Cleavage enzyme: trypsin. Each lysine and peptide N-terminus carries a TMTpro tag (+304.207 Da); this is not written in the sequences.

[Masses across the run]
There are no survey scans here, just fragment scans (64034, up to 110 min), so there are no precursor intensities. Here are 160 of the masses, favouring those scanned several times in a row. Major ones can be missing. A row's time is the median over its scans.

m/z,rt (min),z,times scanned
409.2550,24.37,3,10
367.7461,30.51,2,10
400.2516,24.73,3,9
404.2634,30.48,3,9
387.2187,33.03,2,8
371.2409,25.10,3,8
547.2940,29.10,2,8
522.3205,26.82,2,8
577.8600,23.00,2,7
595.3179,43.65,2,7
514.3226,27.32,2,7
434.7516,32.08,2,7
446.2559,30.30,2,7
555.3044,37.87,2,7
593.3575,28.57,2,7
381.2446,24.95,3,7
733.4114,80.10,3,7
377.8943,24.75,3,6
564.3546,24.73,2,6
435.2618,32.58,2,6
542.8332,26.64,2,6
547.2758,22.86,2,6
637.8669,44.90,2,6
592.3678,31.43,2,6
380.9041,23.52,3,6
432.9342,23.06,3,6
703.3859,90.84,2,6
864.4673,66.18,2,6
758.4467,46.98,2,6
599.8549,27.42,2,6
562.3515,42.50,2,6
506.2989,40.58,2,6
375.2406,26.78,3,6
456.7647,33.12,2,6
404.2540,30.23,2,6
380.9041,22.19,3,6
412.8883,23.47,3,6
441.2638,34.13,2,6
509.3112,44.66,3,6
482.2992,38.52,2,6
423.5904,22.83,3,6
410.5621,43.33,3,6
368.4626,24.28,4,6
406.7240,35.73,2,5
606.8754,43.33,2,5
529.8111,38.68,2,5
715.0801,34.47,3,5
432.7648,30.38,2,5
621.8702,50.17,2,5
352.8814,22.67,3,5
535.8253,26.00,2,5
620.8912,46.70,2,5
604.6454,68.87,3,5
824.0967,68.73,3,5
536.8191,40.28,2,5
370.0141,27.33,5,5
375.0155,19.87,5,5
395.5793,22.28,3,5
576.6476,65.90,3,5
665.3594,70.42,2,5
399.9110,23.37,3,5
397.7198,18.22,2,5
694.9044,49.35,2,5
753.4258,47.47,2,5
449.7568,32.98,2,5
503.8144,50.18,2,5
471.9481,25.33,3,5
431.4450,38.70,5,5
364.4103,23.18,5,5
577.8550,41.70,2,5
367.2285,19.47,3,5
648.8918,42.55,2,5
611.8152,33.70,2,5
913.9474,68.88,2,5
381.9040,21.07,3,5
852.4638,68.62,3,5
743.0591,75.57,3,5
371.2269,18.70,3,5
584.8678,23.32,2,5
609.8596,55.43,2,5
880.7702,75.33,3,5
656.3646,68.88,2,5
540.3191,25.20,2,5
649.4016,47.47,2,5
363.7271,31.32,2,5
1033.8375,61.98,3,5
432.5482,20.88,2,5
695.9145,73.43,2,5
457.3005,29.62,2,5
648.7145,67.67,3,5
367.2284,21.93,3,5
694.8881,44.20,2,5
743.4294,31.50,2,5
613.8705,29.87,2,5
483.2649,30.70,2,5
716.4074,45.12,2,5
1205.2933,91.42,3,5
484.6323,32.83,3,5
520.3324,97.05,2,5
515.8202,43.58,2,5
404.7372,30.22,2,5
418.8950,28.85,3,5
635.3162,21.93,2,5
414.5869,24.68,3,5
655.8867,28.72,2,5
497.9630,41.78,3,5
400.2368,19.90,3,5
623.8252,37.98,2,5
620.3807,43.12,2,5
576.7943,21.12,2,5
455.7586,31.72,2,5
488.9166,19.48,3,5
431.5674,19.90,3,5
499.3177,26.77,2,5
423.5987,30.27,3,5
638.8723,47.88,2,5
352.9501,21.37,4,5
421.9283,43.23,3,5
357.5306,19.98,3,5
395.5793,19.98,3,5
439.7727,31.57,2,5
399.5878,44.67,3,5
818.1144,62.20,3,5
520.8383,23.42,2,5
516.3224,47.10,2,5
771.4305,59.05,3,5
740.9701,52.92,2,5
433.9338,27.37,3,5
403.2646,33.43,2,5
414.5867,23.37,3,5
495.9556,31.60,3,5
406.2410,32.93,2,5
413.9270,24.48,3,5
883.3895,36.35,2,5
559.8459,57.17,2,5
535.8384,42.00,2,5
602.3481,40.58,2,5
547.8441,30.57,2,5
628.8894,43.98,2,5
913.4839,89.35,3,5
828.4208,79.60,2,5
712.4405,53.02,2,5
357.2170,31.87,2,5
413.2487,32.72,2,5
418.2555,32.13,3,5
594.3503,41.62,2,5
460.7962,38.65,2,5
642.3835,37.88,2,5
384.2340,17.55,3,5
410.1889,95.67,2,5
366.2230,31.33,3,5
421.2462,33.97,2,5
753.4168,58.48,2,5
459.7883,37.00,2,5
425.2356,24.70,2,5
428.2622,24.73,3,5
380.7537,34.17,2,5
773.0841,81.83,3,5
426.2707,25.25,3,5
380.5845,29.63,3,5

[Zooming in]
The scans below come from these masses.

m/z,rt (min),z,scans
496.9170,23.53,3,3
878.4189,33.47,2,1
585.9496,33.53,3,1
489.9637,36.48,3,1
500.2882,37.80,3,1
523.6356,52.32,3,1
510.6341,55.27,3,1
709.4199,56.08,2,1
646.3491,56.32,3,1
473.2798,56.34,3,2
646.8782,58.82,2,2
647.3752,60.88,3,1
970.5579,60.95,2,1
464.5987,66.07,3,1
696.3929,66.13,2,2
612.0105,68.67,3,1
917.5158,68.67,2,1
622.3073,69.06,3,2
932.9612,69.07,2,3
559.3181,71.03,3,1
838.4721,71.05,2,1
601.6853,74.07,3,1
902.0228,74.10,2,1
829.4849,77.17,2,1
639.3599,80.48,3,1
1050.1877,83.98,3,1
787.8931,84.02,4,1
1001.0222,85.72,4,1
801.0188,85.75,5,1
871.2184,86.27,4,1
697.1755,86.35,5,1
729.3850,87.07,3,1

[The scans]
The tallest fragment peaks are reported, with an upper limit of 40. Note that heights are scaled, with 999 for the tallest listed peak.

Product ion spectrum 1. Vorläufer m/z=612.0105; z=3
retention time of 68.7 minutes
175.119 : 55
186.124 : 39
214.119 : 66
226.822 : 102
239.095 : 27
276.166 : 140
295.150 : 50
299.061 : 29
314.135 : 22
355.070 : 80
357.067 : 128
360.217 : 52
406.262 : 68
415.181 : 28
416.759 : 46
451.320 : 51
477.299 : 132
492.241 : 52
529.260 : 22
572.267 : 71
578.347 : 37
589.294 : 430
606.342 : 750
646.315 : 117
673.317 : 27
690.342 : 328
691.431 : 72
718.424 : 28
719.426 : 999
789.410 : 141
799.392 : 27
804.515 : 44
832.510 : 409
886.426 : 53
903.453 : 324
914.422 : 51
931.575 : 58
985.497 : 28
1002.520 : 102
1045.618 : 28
Interpretation: TAELLVNVTPSETR, secure, 99%
Assignments: {"y(1)": 175.12, "internal-VN-CO": 186.12, "internal-VN": 214.12, "y(2)": 276.17, "y(5)(2+)": 295.15, "internal-PSE": 314.14, "b(1)": 406.26, "internal-TPSE": 415.18, "b(2)": 477.30, "y(4)": 492.24, "y(5)-NH3": 572.27, "a(3)": 578.35, "y(5)": 589.29, "b(3)": 606.34, "y(6)-NH3": 673.32, "y(6)": 690.34, "a(4)": 691.43, "b(4)": 719.43, "y(7)": 789.41, "a(5)": 804.52, "b(5)": 832.51, "y(8)-NH3": 886.43, "y(8)": 903.45, "b(6)": 931.58, "y(9)-NH3": 985.50, "y(9)": 1002.52, "b(7)": 1045.62}

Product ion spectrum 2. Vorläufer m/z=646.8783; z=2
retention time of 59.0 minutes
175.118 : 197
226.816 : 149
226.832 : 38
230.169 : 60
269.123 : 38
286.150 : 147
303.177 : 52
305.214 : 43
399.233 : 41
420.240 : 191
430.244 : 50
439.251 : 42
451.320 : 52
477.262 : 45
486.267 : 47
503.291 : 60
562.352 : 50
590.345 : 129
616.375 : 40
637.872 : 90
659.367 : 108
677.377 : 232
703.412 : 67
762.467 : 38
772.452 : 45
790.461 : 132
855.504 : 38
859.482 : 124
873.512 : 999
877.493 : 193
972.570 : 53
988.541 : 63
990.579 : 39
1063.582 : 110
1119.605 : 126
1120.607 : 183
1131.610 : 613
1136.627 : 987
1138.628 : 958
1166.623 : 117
Interpretation: DGLSISIQR, secure, 99%
Assignments: {"y(1)": 175.12, "y(2)-NH3": 286.15, "y(2)": 303.18, "whole tag": 305.21, "y(3)-NH3": 399.23, "b(1)": 420.24, "b(2)": 477.26, "y(4)-NH3": 486.27, "y(4)": 503.29, "a(3)": 562.35, "b(3)": 590.35, "y(5)": 616.38, "prec-H2O(2+)": 637.87, "b(4)-H2O": 659.37, "b(4)": 677.38, "y(6)": 703.41, "a(5)": 762.47, "b(5)-H2O": 772.45, "b(5)": 790.46, "y(8)-H2O": 855.50, "b(6)-H2O": 859.48, "y(8)": 873.51, "b(6)": 877.49, "b(7)-H2O": 972.57, "b(7)": 990.58}

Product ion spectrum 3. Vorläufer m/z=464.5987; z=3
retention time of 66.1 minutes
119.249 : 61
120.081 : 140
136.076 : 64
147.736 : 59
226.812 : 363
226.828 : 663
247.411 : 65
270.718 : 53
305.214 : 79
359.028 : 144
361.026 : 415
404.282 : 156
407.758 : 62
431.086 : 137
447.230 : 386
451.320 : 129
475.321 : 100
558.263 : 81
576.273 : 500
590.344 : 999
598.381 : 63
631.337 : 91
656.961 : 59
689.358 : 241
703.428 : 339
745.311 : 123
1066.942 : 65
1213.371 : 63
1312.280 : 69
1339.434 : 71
Interpretation: VADILESNAR, secure, 99%
Assignments: {"whole tag": 305.21, "b(1)": 404.28, "y(4)": 447.23, "b(2)": 475.32, "y(5)-H2O": 558.26, "y(5)": 576.27, "b(3)": 590.34, "y(6)": 689.36, "b(4)": 703.43}

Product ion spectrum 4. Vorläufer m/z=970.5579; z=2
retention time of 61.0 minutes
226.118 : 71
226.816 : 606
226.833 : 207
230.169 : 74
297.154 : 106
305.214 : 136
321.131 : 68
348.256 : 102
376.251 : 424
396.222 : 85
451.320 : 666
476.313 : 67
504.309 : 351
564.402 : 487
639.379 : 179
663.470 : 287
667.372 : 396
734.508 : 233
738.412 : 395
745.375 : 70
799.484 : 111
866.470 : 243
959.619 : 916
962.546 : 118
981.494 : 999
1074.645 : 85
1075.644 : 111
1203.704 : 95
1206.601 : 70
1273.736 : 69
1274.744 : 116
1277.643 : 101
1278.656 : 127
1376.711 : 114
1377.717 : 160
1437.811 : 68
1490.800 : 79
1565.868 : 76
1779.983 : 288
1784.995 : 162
Interpretation: AQYAQDPQAVLK, secure, 99%
Assignments: {"internal-PQ": 226.12, "internal-PQA": 297.15, "whole tag": 305.21, "a(1)": 348.26, "b(1)": 376.25, "internal-PQAV": 396.22, "y(1)": 451.32, "a(2)": 476.31, "b(2)": 504.31, "y(2)": 564.40, "a(3)": 639.38, "y(3)": 663.47, "b(3)": 667.37, "y(4)": 734.51, "b(4)": 738.41, "b(5)": 866.47, "y(6)": 959.62, "b(6)": 981.49, "y(7)": 1074.65, "y(7) iso1": 1075.64, "b(8)": 1206.60, "y(9)": 1273.74, "b(9)": 1277.64, "b(9) iso1": 1278.66, "b(10)": 1376.71, "b(10) iso1": 1377.72}

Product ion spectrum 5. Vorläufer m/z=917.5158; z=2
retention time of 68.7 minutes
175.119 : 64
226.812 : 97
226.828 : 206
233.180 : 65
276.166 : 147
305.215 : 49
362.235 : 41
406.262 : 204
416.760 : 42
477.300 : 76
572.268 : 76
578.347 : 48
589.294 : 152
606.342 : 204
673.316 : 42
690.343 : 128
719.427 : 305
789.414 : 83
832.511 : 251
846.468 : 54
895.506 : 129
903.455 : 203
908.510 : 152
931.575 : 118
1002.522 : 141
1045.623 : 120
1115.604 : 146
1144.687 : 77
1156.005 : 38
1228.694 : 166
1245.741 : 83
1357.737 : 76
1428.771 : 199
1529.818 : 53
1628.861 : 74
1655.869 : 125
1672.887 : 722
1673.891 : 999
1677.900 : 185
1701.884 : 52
The same neutral mass as scan 1, at another charge and at about the same time. Recurring here: that scan's b(7), y(1), y(2), y(5), y(6), y(7), y(8) and y(9).
Interpretation: TAELLVNVTPSETR, secure, 99%
Assignments: {"y(1)": 175.12, "y(2)": 276.17, "whole tag": 305.22, "b(1)": 406.26, "b(2)": 477.30, "y(5)-NH3": 572.27, "a(3)": 578.35, "y(5)": 589.29, "b(3)": 606.34, "y(6)-NH3": 673.32, "y(6)": 690.34, "b(4)": 719.43, "y(7)": 789.41, "b(5)": 832.51, "y(8)": 903.46, "prec-H2O(2+)": 908.51, "b(6)": 931.58, "y(9)": 1002.52, "b(7)": 1045.62, "y(10)": 1115.60, "b(8)": 1144.69, "y(11)": 1228.69, "b(9)": 1245.74, "y(12)": 1357.74, "y(13)": 1428.77}

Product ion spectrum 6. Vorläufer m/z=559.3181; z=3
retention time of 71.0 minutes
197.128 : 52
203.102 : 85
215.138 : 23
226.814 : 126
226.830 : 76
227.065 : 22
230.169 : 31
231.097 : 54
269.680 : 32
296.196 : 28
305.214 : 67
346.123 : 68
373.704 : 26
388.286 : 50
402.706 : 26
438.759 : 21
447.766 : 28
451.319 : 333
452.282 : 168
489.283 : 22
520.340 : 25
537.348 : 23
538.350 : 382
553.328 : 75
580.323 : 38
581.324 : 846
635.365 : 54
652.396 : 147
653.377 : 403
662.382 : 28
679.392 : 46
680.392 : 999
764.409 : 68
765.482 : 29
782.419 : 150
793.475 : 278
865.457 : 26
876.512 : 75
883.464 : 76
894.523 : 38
Interpretation: FEVLTEDSK, secure, 99%
Assignments: {"internal-LT-H2O": 197.13, "internal-TE-CO": 203.10, "internal-LT": 215.14, "internal-TE": 231.10, "y(2)(2+)": 269.68, "whole tag": 305.21, "internal-TED": 346.12, "y(1)": 451.32, "b(1)": 452.28, "y(2)-H2O": 520.34, "y(2)": 538.35, "a(2)": 553.33, "b(2)": 581.32, "y(3)-H2O": 635.37, "a(3)": 652.40, "y(3)": 653.38, "b(3)-H2O": 662.38, "b(3)": 680.39, "y(4)-H2O": 764.41, "a(4)": 765.48, "y(4)": 782.42, "b(4)": 793.48, "y(5)-H2O": 865.46, "b(5)-H2O": 876.51, "y(5)": 883.46, "b(5)": 894.52}

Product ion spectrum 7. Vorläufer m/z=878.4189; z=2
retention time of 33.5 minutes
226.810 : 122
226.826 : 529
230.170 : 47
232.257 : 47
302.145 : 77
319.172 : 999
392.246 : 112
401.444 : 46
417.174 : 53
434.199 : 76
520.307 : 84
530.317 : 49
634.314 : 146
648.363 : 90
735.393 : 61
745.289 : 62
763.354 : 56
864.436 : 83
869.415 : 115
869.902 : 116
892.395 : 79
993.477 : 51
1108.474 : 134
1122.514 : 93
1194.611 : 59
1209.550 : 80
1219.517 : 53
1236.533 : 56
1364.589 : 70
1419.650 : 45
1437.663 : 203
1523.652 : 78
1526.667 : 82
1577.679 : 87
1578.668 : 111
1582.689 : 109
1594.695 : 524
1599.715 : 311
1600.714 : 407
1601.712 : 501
Interpretation: SQQSEEESLDGSR, secure, 99%
Assignments: {"y(3)-NH3": 302.15, "y(3)": 319.17, "b(1)": 392.25, "y(4)-NH3": 417.17, "y(4)": 434.20, "b(2)": 520.31, "y(6)": 634.31, "b(3)": 648.36, "b(4)": 735.39, "y(7)": 763.35, "b(5)": 864.44, "prec-H2O(2+)": 869.42, "prec-NH3(2+)": 869.90, "y(8)": 892.40, "b(6)": 993.48, "y(10)": 1108.47, "b(7)": 1122.51, "b(8)": 1209.55, "y(11)-NH3": 1219.52, "y(11)": 1236.53, "y(12)": 1364.59, "b(10)-H2O": 1419.65, "b(10)": 1437.66}

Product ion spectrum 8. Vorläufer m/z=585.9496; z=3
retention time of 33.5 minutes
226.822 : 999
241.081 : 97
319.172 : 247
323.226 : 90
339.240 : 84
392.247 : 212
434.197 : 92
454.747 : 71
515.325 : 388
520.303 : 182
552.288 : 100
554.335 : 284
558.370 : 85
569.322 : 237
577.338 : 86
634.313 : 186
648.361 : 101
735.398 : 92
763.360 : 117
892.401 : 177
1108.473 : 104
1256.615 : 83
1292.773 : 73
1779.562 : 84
The same neutral mass as scan 7, at another charge and at about the same time. Recurring here: scan 7's b(3), b(4), y(3), y(4), y(6), y(7), y(8) and y(10).
Interpretation: SQQSEEESLDGSR, secure, 99%
Assignments: {"y(3)": 319.17, "b(1)": 392.25, "y(4)": 434.20, "b(2)": 520.30, "y(6)": 634.31, "b(3)": 648.36, "b(4)": 735.40, "y(7)": 763.36, "y(8)": 892.40, "y(10)": 1108.47}

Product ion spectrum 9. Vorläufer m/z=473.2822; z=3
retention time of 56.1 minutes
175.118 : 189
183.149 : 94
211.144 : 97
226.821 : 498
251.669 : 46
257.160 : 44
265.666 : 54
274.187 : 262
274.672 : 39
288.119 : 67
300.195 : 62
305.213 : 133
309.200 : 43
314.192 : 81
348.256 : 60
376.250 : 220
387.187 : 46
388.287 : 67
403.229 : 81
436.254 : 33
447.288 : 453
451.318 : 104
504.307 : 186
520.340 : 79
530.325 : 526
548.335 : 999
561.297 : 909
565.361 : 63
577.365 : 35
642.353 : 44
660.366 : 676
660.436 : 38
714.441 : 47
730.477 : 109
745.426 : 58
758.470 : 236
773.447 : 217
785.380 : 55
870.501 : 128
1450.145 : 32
Interpretation: AATPLVSAEVR, secure, 99%
Assignments: {"y(1)": 175.12, "internal-PL-CO": 183.15, "internal-PL": 211.14, "y(2)-NH3": 257.16, "y(2)": 274.19, "internal-SAE": 288.12, "whole tag": 305.21, "a(1)": 348.26, "b(1)": 376.25, "internal-VSAE": 387.19, "y(3)": 403.23, "b(2)": 447.29, "a(3)": 520.34, "b(3)-H2O": 530.33, "b(3)": 548.34, "y(5)": 561.30, "y(6)-H2O": 642.35, "y(6)": 660.37, "a(5)": 730.48, "b(5)": 758.47, "y(7)": 773.45, "y(8)": 870.50}

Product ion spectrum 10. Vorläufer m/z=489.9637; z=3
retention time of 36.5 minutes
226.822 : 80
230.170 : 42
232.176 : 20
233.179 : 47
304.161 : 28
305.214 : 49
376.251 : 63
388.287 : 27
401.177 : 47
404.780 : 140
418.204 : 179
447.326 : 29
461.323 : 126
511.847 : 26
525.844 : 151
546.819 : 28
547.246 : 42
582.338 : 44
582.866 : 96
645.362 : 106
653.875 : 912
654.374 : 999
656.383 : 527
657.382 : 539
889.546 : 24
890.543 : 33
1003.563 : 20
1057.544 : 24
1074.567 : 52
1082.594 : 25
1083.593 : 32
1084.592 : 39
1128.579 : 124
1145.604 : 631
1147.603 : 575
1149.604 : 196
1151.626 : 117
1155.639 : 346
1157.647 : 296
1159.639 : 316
Interpretation: AKLENER, probable, 90%
Assignments: {"y(2)": 304.16, "whole tag": 305.21, "b(1)": 376.25, "y(3)-NH3": 401.18, "b(2)(2+)": 404.78, "y(3)": 418.20, "b(3)(2+)": 461.32, "b(4)(2+)": 525.84, "y(6)(2+)": 546.82, "y(4)": 547.25, "b(5)(2+)": 582.87}

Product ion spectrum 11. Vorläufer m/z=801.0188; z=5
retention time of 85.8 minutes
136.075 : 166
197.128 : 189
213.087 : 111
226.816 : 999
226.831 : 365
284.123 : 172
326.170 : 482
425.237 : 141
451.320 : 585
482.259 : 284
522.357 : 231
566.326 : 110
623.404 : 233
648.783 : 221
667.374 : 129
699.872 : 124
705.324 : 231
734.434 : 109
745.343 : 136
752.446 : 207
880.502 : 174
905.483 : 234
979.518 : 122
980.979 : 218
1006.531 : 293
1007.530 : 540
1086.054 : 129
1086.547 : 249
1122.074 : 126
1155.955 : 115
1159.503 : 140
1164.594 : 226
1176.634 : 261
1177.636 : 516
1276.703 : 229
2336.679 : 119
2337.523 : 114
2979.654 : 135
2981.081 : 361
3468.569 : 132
Interpretation: NFTPDLLTDQTSAHDPLVGYIPEGYTVETAK, probable, 90%
Assignments: {"Y immonium": 136.08, "internal-PEG": 284.12, "internal-PDL": 326.17, "internal-DPLV": 425.24, "y(1)": 451.32, "y(2)": 522.36, "b(2)": 566.33, "y(3)": 623.40, "b(3)": 667.37, "y(10)(2+)": 699.87, "y(4)-H2O": 734.43, "y(4)": 752.45, "b(15)(2+)": 980.98, "b(17)(2+)": 1086.05, "b(17)(2+) iso1": 1086.55}

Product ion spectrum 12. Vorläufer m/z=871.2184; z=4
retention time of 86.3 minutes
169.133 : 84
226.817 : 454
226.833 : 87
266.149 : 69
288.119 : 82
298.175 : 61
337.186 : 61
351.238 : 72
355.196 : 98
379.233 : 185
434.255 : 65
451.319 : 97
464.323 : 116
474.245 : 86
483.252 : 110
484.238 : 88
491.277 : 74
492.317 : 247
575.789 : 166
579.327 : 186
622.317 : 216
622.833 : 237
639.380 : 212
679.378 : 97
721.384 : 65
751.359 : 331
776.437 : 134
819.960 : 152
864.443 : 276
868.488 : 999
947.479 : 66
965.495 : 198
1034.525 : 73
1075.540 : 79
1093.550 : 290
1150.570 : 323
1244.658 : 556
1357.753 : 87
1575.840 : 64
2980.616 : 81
Interpretation: EGMELTQGPVTGELPPALLPIEEHGMK, secure, 99%
Assignments: {"internal-PPA": 266.15, "internal-TGE": 288.12, "internal-PVT": 298.18, "internal-GPVT": 355.20, "internal-LPPA": 379.23, "b(1)": 434.26, "y(1)": 451.32, "internal-PVTGE": 484.24, "b(2)": 491.28, "internal-PPALL": 492.32, "y(13)(3+)": 579.33, "b(3)": 622.32, "y(8)(2+)": 622.83, "y(3)": 639.38, "y(9)(2+)": 679.38, "b(4)": 751.36, "y(4)": 776.44, "y(12)(2+)": 819.96, "b(5)": 864.44, "y(13)(2+)": 868.49, "b(6)-H2O": 947.48, "b(6)": 965.50, "y(6)": 1034.53, "b(7)-H2O": 1075.54, "b(7)": 1093.55, "b(8)": 1150.57, "y(8)": 1244.66, "y(9)": 1357.75}

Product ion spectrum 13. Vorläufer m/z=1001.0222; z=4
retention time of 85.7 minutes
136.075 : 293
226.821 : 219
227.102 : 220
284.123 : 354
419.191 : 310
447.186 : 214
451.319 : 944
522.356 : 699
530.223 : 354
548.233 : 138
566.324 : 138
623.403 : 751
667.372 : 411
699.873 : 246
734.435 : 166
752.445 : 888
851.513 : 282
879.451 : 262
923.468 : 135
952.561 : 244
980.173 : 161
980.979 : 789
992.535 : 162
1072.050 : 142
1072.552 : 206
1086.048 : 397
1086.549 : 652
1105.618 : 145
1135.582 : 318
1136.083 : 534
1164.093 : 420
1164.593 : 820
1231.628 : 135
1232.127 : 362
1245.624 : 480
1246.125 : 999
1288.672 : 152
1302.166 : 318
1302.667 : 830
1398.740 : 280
Same neutral mass as scan 11, at another charge and at about the same time. Shared peaks include scan 11's b(3), b(15)(2+), b(17)(2+), y(1), y(2), y(3), y(4) and y(10)(2+).
Interpretation: NFTPDLLTDQTSAHDPLVGYIPEGYTVETAK, secure, 99%
Assignments: {"Y immonium": 136.08, "internal-PE": 227.10, "internal-PEG": 284.12, "internal-PEGY": 447.19, "y(1)": 451.32, "y(2)": 522.36, "internal-PEGYT": 548.23, "b(2)": 566.32, "y(3)": 623.40, "b(3)": 667.37, "y(10)(2+)": 699.87, "y(4)-H2O": 734.44, "y(4)": 752.45, "y(5)": 851.51, "b(5)": 879.45, "b(14)(2+)": 923.47, "y(6)": 952.56, "b(15)(2+)": 980.98, "b(6)": 992.54, "b(17)(2+)": 1086.05, "b(17)(2+) iso1": 1086.55, "b(7)": 1105.62, "b(18)(2+)": 1135.58, "b(18)(2+) iso1": 1136.08, "b(19)(2+)": 1164.09, "b(19)(2+) iso1": 1164.59, "b(20)(2+)": 1245.62, "b(20)(2+) iso1": 1246.13, "b(21)(2+)": 1302.17, "b(21)(2+) iso1": 1302.67, "y(10)": 1398.74}

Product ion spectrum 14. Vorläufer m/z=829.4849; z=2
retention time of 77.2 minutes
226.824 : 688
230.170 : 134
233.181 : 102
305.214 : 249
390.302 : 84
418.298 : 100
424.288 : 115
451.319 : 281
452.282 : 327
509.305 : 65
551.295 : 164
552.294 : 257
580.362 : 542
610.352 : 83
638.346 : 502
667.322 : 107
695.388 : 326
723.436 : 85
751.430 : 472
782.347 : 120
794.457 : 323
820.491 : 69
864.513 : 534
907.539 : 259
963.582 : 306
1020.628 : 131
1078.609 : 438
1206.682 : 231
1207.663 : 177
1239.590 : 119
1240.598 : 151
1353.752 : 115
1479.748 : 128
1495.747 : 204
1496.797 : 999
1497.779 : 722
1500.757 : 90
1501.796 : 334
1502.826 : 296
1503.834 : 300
Interpretation: FGEIIVDEK, secure, 99%
Assignments: {"whole tag": 305.21, "a(1)": 424.29, "y(1)": 451.32, "b(1)": 452.28, "b(2)": 509.31, "y(2)": 580.36, "a(3)": 610.35, "b(3)": 638.35, "y(3)": 695.39, "a(4)": 723.44, "b(4)": 751.43, "y(4)": 794.46, "b(5)": 864.51, "y(5)": 907.54, "b(6)": 963.58, "y(6)": 1020.63, "b(7)": 1078.61, "y(8)": 1206.68}

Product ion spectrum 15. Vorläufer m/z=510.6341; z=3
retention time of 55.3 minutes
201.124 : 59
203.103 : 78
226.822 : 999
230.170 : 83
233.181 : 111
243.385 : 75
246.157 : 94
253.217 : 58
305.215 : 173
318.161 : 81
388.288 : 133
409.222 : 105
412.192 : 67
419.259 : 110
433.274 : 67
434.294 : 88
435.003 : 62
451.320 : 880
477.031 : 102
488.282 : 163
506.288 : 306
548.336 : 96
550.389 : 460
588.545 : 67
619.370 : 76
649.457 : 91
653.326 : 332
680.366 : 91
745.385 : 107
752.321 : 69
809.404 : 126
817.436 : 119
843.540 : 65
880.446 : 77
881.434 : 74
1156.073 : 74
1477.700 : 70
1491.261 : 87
Interpretation: NSM(ox)LDVVK, secure, 99%
Assignments: {"whole tag": 305.22, "b(1)": 419.26, "y(1)-NH3": 434.29, "y(1)": 451.32, "b(2)-H2O": 488.28, "b(2)": 506.29, "y(2)": 550.39, "y(3)": 649.46, "b(3)": 653.33, "b(5)-CH4SO": 817.44, "b(5)": 881.43}

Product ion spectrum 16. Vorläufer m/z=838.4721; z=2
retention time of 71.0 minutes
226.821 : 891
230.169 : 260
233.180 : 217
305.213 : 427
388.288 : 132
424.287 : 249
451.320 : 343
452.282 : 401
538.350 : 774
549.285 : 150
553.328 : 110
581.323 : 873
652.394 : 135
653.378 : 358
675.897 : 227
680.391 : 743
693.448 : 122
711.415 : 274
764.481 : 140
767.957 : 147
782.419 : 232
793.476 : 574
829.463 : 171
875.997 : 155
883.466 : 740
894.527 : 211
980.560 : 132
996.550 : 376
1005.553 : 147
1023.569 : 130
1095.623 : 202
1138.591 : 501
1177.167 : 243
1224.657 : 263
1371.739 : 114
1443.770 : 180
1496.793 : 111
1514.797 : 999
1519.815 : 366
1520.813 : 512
The same neutral mass as scan 6, at another charge and at about the same time. The peaks in common include scan 6's b(3), b(4), b(5), y(1), y(2), y(3), y(4) and y(5).
Interpretation: FEVLTEDSK, secure, 99%
Assignments: {"whole tag": 305.21, "a(1)": 424.29, "y(1)": 451.32, "b(1)": 452.28, "y(2)": 538.35, "a(2)": 553.33, "b(2)": 581.32, "a(3)": 652.39, "y(3)": 653.38, "b(3)": 680.39, "y(4)": 782.42, "b(4)": 793.48, "prec-H2O(2+)": 829.46, "y(5)": 883.47, "b(5)": 894.53, "y(6)": 996.55, "b(6)-H2O": 1005.55, "b(6)": 1023.57, "y(7)": 1095.62, "b(7)": 1138.59, "y(8)": 1224.66}

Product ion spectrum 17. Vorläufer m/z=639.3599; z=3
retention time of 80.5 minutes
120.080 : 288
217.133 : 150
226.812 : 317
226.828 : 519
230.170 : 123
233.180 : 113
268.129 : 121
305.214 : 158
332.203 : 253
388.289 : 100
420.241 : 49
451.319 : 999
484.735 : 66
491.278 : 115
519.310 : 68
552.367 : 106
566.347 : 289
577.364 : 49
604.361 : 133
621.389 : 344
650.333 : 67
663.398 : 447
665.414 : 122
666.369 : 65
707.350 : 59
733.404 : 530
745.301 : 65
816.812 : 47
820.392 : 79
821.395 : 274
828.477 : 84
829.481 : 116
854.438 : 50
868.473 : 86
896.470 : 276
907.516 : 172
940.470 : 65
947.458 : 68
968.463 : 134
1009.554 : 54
Interpretation: GQ(deam)IEYIPFPDK, secure, 98%
Assignments: {"F immonium": 120.08, "whole tag": 305.21, "y(3)(2+)": 332.20, "y(1)": 451.32, "b(2)": 491.28, "y(2)": 566.35, "b(3)": 604.36, "y(3)": 663.40, "b(4)": 733.40, "a(5)": 868.47, "b(5)": 896.47, "y(5)": 907.52, "b(6)": 1009.55}

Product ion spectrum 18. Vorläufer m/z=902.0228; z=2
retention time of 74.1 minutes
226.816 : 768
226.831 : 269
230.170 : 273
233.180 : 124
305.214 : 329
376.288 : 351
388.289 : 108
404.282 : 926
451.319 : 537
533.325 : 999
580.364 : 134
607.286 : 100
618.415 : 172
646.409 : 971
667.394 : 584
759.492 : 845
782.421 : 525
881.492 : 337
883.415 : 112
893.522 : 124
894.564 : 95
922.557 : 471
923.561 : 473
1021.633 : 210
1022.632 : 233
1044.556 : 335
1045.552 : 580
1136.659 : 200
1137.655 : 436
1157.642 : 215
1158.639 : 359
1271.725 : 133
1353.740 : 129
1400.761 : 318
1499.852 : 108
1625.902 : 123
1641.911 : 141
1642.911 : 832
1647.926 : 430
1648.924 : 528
Interpretation: VEIIYVDSEK, secure, 99%
Assignments: {"whole tag": 305.21, "a(1)": 376.29, "b(1)": 404.28, "y(1)": 451.32, "b(2)": 533.33, "y(2)": 580.36, "a(3)": 618.42, "b(3)": 646.41, "y(3)": 667.39, "b(4)": 759.49, "y(4)": 782.42, "y(5)": 881.49, "prec-NH3(2+)": 893.52, "a(5)": 894.56, "b(5)": 922.56, "b(5) iso1": 923.56, "b(6)": 1021.63, "b(6) iso1": 1022.63, "y(6)": 1044.56, "b(7)": 1136.66, "y(7)": 1157.64}

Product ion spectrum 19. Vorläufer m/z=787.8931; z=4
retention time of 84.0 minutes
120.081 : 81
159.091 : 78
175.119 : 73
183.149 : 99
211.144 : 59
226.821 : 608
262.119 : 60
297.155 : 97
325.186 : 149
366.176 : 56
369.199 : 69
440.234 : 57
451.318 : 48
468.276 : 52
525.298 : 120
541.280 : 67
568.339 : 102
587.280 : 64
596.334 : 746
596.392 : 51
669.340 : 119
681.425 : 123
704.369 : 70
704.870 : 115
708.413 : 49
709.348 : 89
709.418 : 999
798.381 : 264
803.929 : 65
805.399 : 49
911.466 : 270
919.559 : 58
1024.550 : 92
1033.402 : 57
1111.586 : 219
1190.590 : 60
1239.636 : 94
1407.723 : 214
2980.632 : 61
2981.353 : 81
Interpretation: YGAIPINFDEDSDPAQSIIEQTAGHR, secure, 99%
Assignments: {"F immonium": 120.08, "y(1)": 175.12, "internal-IP-CO": 183.15, "internal-IP": 211.14, "internal-NF": 262.12, "internal-PAQ": 297.16, "internal-PIN": 325.19, "y(3)": 369.20, "y(4)": 440.23, "b(1)": 468.28, "b(2)": 525.30, "y(5)": 541.28, "a(3)": 568.34, "internal-PINFD": 587.28, "b(3)": 596.33, "y(6)": 669.34, "a(4)": 681.43, "y(13)(2+)": 704.37, "y(13)(2+) iso1": 704.87, "b(4)": 709.42, "y(7)": 798.38, "y(15)(2+)": 805.40, "y(8)": 911.47, "b(6)": 919.56, "y(9)": 1024.55, "y(10)": 1111.59, "y(11)": 1239.64, "y(13)": 1407.72}

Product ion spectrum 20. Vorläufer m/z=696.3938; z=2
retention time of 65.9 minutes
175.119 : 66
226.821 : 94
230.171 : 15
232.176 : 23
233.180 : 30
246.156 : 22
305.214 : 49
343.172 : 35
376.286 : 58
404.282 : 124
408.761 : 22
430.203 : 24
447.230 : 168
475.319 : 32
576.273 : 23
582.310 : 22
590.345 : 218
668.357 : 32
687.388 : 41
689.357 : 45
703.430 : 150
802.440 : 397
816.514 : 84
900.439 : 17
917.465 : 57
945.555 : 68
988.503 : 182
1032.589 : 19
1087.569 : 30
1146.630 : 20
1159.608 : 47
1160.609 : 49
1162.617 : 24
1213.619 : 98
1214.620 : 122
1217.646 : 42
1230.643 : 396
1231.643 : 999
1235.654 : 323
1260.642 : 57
Same neutral mass as scan 3, at another charge and at about the same time. The peaks in common include scan 3's b(1), b(2), b(3), b(4), y(4), y(5) and y(6).
Interpretation: VADILESNAR, secure, 99%
Assignments: {"y(1)": 175.12, "y(2)": 246.16, "whole tag": 305.21, "y(3)-NH3": 343.17, "a(1)": 376.29, "b(1)": 404.28, "y(4)-NH3": 430.20, "y(4)": 447.23, "b(2)": 475.32, "y(5)": 576.27, "b(3)": 590.35, "prec-H2O(2+)": 687.39, "y(6)": 689.36, "b(4)": 703.43, "y(7)": 802.44, "b(5)": 816.51, "y(8)-NH3": 900.44, "y(8)": 917.47, "b(6)": 945.56, "y(9)": 988.50, "b(7)": 1032.59, "b(8)": 1146.63}

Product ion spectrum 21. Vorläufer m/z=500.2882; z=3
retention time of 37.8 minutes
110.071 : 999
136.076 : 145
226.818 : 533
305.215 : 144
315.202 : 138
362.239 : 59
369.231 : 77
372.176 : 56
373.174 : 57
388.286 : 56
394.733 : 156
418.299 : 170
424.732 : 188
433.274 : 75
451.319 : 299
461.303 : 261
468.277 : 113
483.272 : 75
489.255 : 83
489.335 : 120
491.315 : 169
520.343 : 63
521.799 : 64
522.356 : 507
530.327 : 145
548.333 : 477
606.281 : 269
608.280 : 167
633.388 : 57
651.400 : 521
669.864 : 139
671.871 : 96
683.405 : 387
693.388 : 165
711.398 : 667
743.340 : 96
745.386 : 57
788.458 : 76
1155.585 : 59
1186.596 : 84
Interpretation: GVSYHEAK, secure, 99%
Assignments: {"H immonium": 110.07, "Y immonium": 136.08, "whole tag": 305.22, "b(1)": 362.24, "y(4)(2+)": 394.73, "b(5)(2+)": 424.73, "y(1)": 451.32, "b(2)": 461.30, "b(6)(2+)": 489.26, "a(3)": 520.34, "y(2)": 522.36, "b(3)-H2O": 530.33, "b(3)": 548.33, "y(3)-H2O": 633.39, "y(3)": 651.40, "a(4)": 683.41, "b(4)-H2O": 693.39, "b(4)": 711.40, "y(4)": 788.46}

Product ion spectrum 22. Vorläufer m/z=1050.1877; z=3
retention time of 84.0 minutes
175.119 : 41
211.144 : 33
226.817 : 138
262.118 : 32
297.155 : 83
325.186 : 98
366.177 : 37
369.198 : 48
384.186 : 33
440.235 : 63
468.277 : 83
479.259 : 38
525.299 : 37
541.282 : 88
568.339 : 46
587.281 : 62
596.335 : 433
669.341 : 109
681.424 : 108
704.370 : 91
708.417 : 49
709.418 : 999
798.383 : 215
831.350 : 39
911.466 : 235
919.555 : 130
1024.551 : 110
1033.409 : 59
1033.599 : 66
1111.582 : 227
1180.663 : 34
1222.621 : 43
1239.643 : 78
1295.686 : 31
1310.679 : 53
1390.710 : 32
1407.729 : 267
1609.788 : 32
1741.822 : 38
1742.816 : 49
Same neutral mass as scan 19, at another charge and at about the same time. Recurring here: scan 19's y(6), y(7), y(8), y(9), y(10), y(11), y(13) and y(13)(2+).
Interpretation: YGAIPINFDEDSDPAQSIIEQTAGHR, secure, 99%
Assignments: {"y(1)": 175.12, "internal-IP": 211.14, "internal-NF": 262.12, "internal-PAQ": 297.16, "internal-PIN": 325.19, "y(3)": 369.20, "internal-PAQS": 384.19, "y(4)": 440.24, "b(1)": 468.28, "b(2)": 525.30, "y(5)": 541.28, "a(3)": 568.34, "internal-PINFD": 587.28, "b(3)": 596.34, "y(6)": 669.34, "a(4)": 681.42, "y(13)(2+)": 704.37, "b(4)": 709.42, "y(7)": 798.38, "y(8)": 911.47, "b(6)": 919.56, "y(9)": 1024.55, "b(7)": 1033.60, "y(10)": 1111.58, "b(8)": 1180.66, "y(11)-NH3": 1222.62, "y(11)": 1239.64, "b(9)": 1295.69, "y(12)": 1310.68, "y(13)-NH3": 1390.71, "y(13)": 1407.73, "y(15)": 1609.79, "b(13)": 1741.82, "b(13) iso1": 1742.82}

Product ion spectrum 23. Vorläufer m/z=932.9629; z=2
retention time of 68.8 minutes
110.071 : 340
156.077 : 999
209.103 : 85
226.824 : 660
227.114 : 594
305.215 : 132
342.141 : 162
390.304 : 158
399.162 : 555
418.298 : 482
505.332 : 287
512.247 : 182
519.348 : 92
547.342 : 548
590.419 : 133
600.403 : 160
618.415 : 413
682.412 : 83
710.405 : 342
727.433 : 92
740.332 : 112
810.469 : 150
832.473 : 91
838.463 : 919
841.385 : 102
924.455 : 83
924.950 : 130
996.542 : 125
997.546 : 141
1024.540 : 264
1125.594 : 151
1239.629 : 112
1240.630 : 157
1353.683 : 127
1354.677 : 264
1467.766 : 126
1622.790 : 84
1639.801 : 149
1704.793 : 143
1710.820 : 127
Interpretation: LEYQWTNNIGDAH, secure, 99%
Assignments: {"H immonium": 110.07, "y(1)": 156.08, "y(2)-H2O": 209.10, "y(2)": 227.11, "whole tag": 305.22, "y(3)": 342.14, "a(1)": 390.30, "y(4)": 399.16, "b(1)": 418.30, "y(5)": 512.25, "a(2)": 519.35, "b(2)": 547.34, "a(3)": 682.41, "b(3)": 710.41, "y(7)": 740.33, "a(4)": 810.47, "b(4)": 838.46, "y(8)": 841.39, "prec-NH3(2+)": 924.46, "prec-NH3(2+) iso1": 924.95, "a(5)": 996.54, "a(5) iso1": 997.55, "b(5)": 1024.54, "b(6)": 1125.59, "b(7)": 1239.63, "b(7) iso1": 1240.63, "b(8)": 1353.68}

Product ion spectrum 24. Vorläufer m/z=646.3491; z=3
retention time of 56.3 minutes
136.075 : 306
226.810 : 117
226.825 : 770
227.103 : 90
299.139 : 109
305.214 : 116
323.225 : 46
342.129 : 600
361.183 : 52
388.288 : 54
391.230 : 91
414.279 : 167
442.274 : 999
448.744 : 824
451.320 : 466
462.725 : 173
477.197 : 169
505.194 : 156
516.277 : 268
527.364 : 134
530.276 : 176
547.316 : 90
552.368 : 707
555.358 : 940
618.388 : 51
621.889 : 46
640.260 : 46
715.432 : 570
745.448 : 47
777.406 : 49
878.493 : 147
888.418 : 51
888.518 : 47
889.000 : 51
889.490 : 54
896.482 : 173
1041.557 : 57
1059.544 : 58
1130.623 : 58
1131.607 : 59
Interpretation: HIPEDYYYTK, secure, 99%
Assignments: {"Y immonium": 136.08, "internal-PE": 227.10, "whole tag": 305.21, "internal-PED": 342.13, "b(4)(2+)": 391.23, "a(1)": 414.28, "b(1)": 442.27, "b(5)(2+)": 448.74, "y(1)": 451.32, "internal-PEDY": 505.19, "a(2)": 527.36, "b(6)(2+)": 530.28, "y(2)": 552.37, "b(2)": 555.36, "y(3)": 715.43, "y(4)": 878.49, "b(5)": 896.48, "y(5)": 1041.56, "b(6)": 1059.54}

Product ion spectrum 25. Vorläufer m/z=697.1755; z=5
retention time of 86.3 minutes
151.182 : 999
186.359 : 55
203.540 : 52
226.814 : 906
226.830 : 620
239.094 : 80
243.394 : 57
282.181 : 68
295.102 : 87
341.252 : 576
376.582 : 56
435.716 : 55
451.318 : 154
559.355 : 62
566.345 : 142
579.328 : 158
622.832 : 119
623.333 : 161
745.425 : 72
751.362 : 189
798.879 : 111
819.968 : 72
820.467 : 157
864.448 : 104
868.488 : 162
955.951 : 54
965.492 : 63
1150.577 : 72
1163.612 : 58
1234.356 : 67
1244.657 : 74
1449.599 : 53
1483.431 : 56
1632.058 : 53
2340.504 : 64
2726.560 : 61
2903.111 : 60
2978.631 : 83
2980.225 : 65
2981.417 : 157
The same neutral mass as scan 12, at another charge and at about the same time. The peaks in common include that scan's b(6), b(8), y(1), y(8), y(8)(2+), y(12)(2+), y(13)(2+) and y(13)(3+).
Interpretation: EGMELTQGPVTGELPPALLPIEEHGMK, probable, 90%
Assignments: {"y(1)": 451.32, "y(13)(3+)": 579.33, "y(8)(2+)": 622.83, "y(8)(2+) iso1": 623.33, "b(4)": 751.36, "y(12)(2+)": 819.97, "b(5)": 864.45, "y(13)(2+)": 868.49, "b(6)": 965.49, "b(8)": 1150.58, "y(8)": 1244.66}

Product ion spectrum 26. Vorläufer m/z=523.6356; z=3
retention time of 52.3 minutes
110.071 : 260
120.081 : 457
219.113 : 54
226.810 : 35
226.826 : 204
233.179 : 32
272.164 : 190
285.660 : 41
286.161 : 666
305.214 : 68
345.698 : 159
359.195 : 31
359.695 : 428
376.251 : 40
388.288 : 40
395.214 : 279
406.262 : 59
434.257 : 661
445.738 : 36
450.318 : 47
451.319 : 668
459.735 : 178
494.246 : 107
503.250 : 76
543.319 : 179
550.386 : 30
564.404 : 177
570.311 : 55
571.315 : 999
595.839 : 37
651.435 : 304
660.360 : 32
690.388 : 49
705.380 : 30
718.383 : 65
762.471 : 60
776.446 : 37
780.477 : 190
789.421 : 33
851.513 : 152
Interpretation: EHFAESLK, secure, 99%
Assignments: {"H immonium": 110.07, "F immonium": 120.08, "internal-FA": 219.11, "b(2)(2+)": 286.16, "whole tag": 305.21, "b(3)(2+)": 359.70, "b(4)(2+)": 395.21, "a(1)": 406.26, "b(1)": 434.26, "y(1)": 451.32, "b(5)(2+)": 459.74, "b(6)-H2O(2+)": 494.25, "b(6)(2+)": 503.25, "a(2)": 543.32, "y(2)": 564.40, "b(2)": 571.32, "y(3)": 651.44, "a(3)": 690.39, "b(3)": 718.38, "y(4)-H2O": 762.47, "y(4)": 780.48, "b(4)": 789.42, "y(5)": 851.51}

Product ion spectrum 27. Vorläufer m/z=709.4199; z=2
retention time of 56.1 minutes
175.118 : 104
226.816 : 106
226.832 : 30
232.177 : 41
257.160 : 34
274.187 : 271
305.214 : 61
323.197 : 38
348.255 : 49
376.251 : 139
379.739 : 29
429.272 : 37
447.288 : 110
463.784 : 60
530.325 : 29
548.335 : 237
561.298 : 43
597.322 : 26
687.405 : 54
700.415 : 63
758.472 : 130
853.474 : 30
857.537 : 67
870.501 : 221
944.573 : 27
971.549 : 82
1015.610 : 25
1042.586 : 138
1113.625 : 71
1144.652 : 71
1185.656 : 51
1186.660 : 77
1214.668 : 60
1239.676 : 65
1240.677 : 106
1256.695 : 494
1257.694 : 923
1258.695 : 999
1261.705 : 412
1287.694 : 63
The same neutral mass as scan 9, in a different charge state and at about the same time. Recurring here: that scan's b(1), b(2), b(3), b(5), y(1), y(2), y(5) and y(8).
Interpretation: AATPLVSAEVR, secure, 99%
Assignments: {"y(1)": 175.12, "y(2)-NH3": 257.16, "y(2)": 274.19, "whole tag": 305.21, "a(1)": 348.26, "b(1)": 376.25, "b(2)-H2O": 429.27, "b(2)": 447.29, "b(3)-H2O": 530.33, "b(3)": 548.34, "y(5)": 561.30, "internal-PLVSAE": 597.32, "prec-H2O(2+)": 700.42, "b(5)": 758.47, "y(8)-NH3": 853.47, "b(6)": 857.54, "y(8)": 870.50, "b(7)": 944.57, "y(9)": 971.55, "b(8)": 1015.61, "y(10)": 1042.59, "b(9)": 1144.65}

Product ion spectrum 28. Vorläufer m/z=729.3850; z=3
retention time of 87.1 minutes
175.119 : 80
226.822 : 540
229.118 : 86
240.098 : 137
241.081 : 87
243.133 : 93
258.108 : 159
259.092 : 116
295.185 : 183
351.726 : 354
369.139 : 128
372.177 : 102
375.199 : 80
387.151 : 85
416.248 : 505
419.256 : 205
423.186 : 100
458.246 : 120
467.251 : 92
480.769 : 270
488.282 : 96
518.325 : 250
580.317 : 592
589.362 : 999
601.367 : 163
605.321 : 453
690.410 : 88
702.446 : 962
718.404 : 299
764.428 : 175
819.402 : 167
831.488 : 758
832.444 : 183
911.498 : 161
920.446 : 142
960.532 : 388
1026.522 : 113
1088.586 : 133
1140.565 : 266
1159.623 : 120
Interpretation: NEGLNTLNDFYLLAER, secure, 99%
Assignments: {"y(1)": 175.12, "y(3)": 375.20, "b(1)": 419.26, "y(4)": 488.28, "y(5)": 601.37, "b(3)": 605.32, "a(4)": 690.41, "b(4)": 718.40, "y(6)": 764.43, "b(5)": 832.44, "y(7)": 911.50, "y(8)": 1026.52, "y(9)": 1140.57}

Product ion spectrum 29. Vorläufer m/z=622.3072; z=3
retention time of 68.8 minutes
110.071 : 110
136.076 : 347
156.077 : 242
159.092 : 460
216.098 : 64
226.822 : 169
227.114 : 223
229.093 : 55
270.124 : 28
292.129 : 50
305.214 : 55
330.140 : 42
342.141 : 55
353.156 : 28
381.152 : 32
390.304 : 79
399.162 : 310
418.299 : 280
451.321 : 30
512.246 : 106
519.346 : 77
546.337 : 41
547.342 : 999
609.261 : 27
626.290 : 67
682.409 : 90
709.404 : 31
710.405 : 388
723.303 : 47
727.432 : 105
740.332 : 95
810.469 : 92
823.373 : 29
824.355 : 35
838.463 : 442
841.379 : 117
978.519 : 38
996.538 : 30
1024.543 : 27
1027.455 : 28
Same neutral mass as scan 23, in a different charge state and at about the same time. The peaks in common include that scan's b(5), y(1), y(2), y(3), y(4), y(5), y(7) and y(8).
Interpretation: LEYQWTNNIGDAH, secure, 99%
Assignments: {"H immonium": 110.07, "Y immonium": 136.08, "y(1)": 156.08, "W immonium": 159.09, "internal-TN": 216.10, "y(2)": 227.11, "internal-NN": 229.09, "internal-YQ": 292.13, "whole tag": 305.21, "internal-TNN": 330.14, "y(3)": 342.14, "y(4)-H2O": 381.15, "a(1)": 390.30, "y(4)": 399.16, "b(1)": 418.30, "y(5)": 512.25, "a(2)": 519.35, "b(2)": 547.34, "y(6)-NH3": 609.26, "y(6)": 626.29, "a(3)": 682.41, "b(3)": 710.41, "y(7)-NH3": 723.30, "y(7)": 740.33, "a(4)": 810.47, "y(8)-H2O": 823.37, "y(8)-NH3": 824.36, "b(4)": 838.46, "y(8)": 841.38, "b(5)": 1024.54, "y(9)": 1027.46}

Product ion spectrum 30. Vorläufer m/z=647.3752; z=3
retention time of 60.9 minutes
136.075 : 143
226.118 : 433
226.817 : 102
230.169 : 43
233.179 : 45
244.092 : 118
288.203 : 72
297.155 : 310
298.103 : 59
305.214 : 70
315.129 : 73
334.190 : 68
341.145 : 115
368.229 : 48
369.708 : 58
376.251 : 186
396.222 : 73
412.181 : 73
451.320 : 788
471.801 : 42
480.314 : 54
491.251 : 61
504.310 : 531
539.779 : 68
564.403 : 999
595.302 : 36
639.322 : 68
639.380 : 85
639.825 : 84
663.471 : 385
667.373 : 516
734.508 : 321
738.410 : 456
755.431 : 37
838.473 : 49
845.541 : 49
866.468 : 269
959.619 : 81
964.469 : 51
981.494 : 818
Same neutral mass as scan 4, at another charge and at about the same time. Recurring here: that scan's b(4), b(5), b(6), y(1), y(2), y(3), y(4) and y(6).
Interpretation: AQYAQDPQAVLK, secure, 99%
Assignments: {"Y immonium": 136.08, "internal-PQ": 226.12, "internal-QD": 244.09, "internal-PQA": 297.16, "whole tag": 305.21, "internal-AQD": 315.13, "internal-QDP": 341.15, "b(1)": 376.25, "internal-PQAV": 396.22, "internal-AQDP": 412.18, "y(1)": 451.32, "y(6)-NH3(2+)": 471.80, "y(6)(2+)": 480.31, "b(2)": 504.31, "y(2)": 564.40, "a(3)": 639.38, "y(3)": 663.47, "b(3)": 667.37, "y(4)": 734.51, "b(4)": 738.41, "a(5)": 838.47, "y(5)-NH3": 845.54, "b(5)": 866.47, "y(6)": 959.62, "b(6)-NH3": 964.47, "b(6)": 981.49}

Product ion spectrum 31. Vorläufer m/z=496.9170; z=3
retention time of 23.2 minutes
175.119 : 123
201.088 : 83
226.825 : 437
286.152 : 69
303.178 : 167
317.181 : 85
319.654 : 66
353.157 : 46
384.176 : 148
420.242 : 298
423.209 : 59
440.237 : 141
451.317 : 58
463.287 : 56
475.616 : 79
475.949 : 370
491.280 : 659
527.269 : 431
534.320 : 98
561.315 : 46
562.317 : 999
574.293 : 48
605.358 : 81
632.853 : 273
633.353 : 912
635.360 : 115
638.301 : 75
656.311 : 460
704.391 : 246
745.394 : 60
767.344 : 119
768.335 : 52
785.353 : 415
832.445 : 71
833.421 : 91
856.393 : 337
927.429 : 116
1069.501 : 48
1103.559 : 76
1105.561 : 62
Interpretation: DAAAAEESHQR, secure, 99%
Assignments: {"y(1)": 175.12, "internal-AE": 201.09, "y(2)-NH3": 286.15, "y(2)": 303.18, "y(5)-H2O(2+)": 319.65, "internal-SHQ": 353.16, "y(6)-H2O(2+)": 384.18, "b(1)": 420.24, "y(3)-NH3": 423.21, "y(3)": 440.24, "a(2)": 463.29, "b(2)": 491.28, "y(4)": 527.27, "a(3)": 534.32, "b(3)": 562.32, "a(4)": 605.36, "b(4)": 633.35, "y(5)-H2O": 638.30, "y(5)": 656.31, "b(5)": 704.39, "y(6)-H2O": 767.34, "y(6)-NH3": 768.34, "y(6)": 785.35, "y(7)": 856.39, "y(8)": 927.43, "y(10)": 1069.50}

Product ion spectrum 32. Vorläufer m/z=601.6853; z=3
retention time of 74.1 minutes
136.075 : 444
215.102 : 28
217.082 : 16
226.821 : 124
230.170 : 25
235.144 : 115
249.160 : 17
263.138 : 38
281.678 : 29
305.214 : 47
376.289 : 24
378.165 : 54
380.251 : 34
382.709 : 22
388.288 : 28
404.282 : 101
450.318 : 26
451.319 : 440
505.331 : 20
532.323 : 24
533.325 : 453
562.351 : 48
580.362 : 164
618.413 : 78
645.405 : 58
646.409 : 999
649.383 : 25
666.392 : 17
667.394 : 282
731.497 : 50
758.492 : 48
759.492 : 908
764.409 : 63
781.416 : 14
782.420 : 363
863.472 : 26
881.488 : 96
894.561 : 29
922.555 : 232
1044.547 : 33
The same neutral mass as scan 18, in a different charge state and at about the same time. Recurring here: scan 18's b(4), b(5), y(1), y(2), y(3), y(4), y(5) and y(6).
Interpretation: VEIIYVDSEK, secure, 99%
Assignments: {"Y immonium": 136.08, "internal-VD": 215.10, "internal-SE": 217.08, "internal-YV-CO": 235.14, "internal-YV": 263.14, "y(2)-H2O(2+)": 281.68, "whole tag": 305.21, "a(1)": 376.29, "internal-YVD": 378.17, "y(4)-H2O(2+)": 382.71, "b(1)": 404.28, "y(1)": 451.32, "a(2)": 505.33, "b(2)": 533.33, "y(2)-H2O": 562.35, "y(2)": 580.36, "a(3)": 618.41, "b(3)": 646.41, "y(3)-H2O": 649.38, "y(3)": 667.39, "a(4)": 731.50, "b(4)": 759.49, "y(4)-H2O": 764.41, "y(4)": 782.42, "y(5)-H2O": 863.47, "y(5)": 881.49, "a(5)": 894.56, "b(5)": 922.56, "y(6)": 1044.55}

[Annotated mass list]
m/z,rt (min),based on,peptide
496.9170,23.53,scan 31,DAAAAEESHQR
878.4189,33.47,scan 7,SQQSEEESLDGSR
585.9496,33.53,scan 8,SQQSEEESLDGSR
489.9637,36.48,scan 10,AKLENER
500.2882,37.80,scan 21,GVSYHEAK
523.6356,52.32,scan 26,EHFAESLK
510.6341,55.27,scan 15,NSM(ox)LDVVK
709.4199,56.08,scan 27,AATPLVSAEVR
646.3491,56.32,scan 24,HIPEDYYYTK
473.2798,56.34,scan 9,AATPLVSAEVR
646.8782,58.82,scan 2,DGLSISIQR
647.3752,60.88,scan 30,AQYAQDPQAVLK
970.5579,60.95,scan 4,AQYAQDPQAVLK
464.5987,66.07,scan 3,VADILESNAR
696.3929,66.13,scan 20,VADILESNAR
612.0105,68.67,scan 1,TAELLVNVTPSETR
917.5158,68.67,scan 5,TAELLVNVTPSETR
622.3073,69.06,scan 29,LEYQWTNNIGDAH
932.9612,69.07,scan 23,LEYQWTNNIGDAH
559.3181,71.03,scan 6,FEVLTEDSK
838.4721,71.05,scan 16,FEVLTEDSK
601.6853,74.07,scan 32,VEIIYVDSEK
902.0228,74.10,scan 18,VEIIYVDSEK
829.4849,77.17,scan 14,FGEIIVDEK
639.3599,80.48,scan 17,GQ(deam)IEYIPFPDK
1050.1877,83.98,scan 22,YGAIPINFDEDSDPAQSIIEQTAGHR
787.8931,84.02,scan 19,YGAIPINFDEDSDPAQSIIEQTAGHR
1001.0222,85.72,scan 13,NFTPDLLTDQTSAHDPLVGYIPEGYTVETAK
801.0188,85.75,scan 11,NFTPDLLTDQTSAHDPLVGYIPEGYTVETAK
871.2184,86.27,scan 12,EGMELTQGPVTGELPPALLPIEEHGMK
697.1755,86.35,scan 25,EGMELTQGPVTGELPPALLPIEEHGMK
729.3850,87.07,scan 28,NEGLNTLNDFYLLAER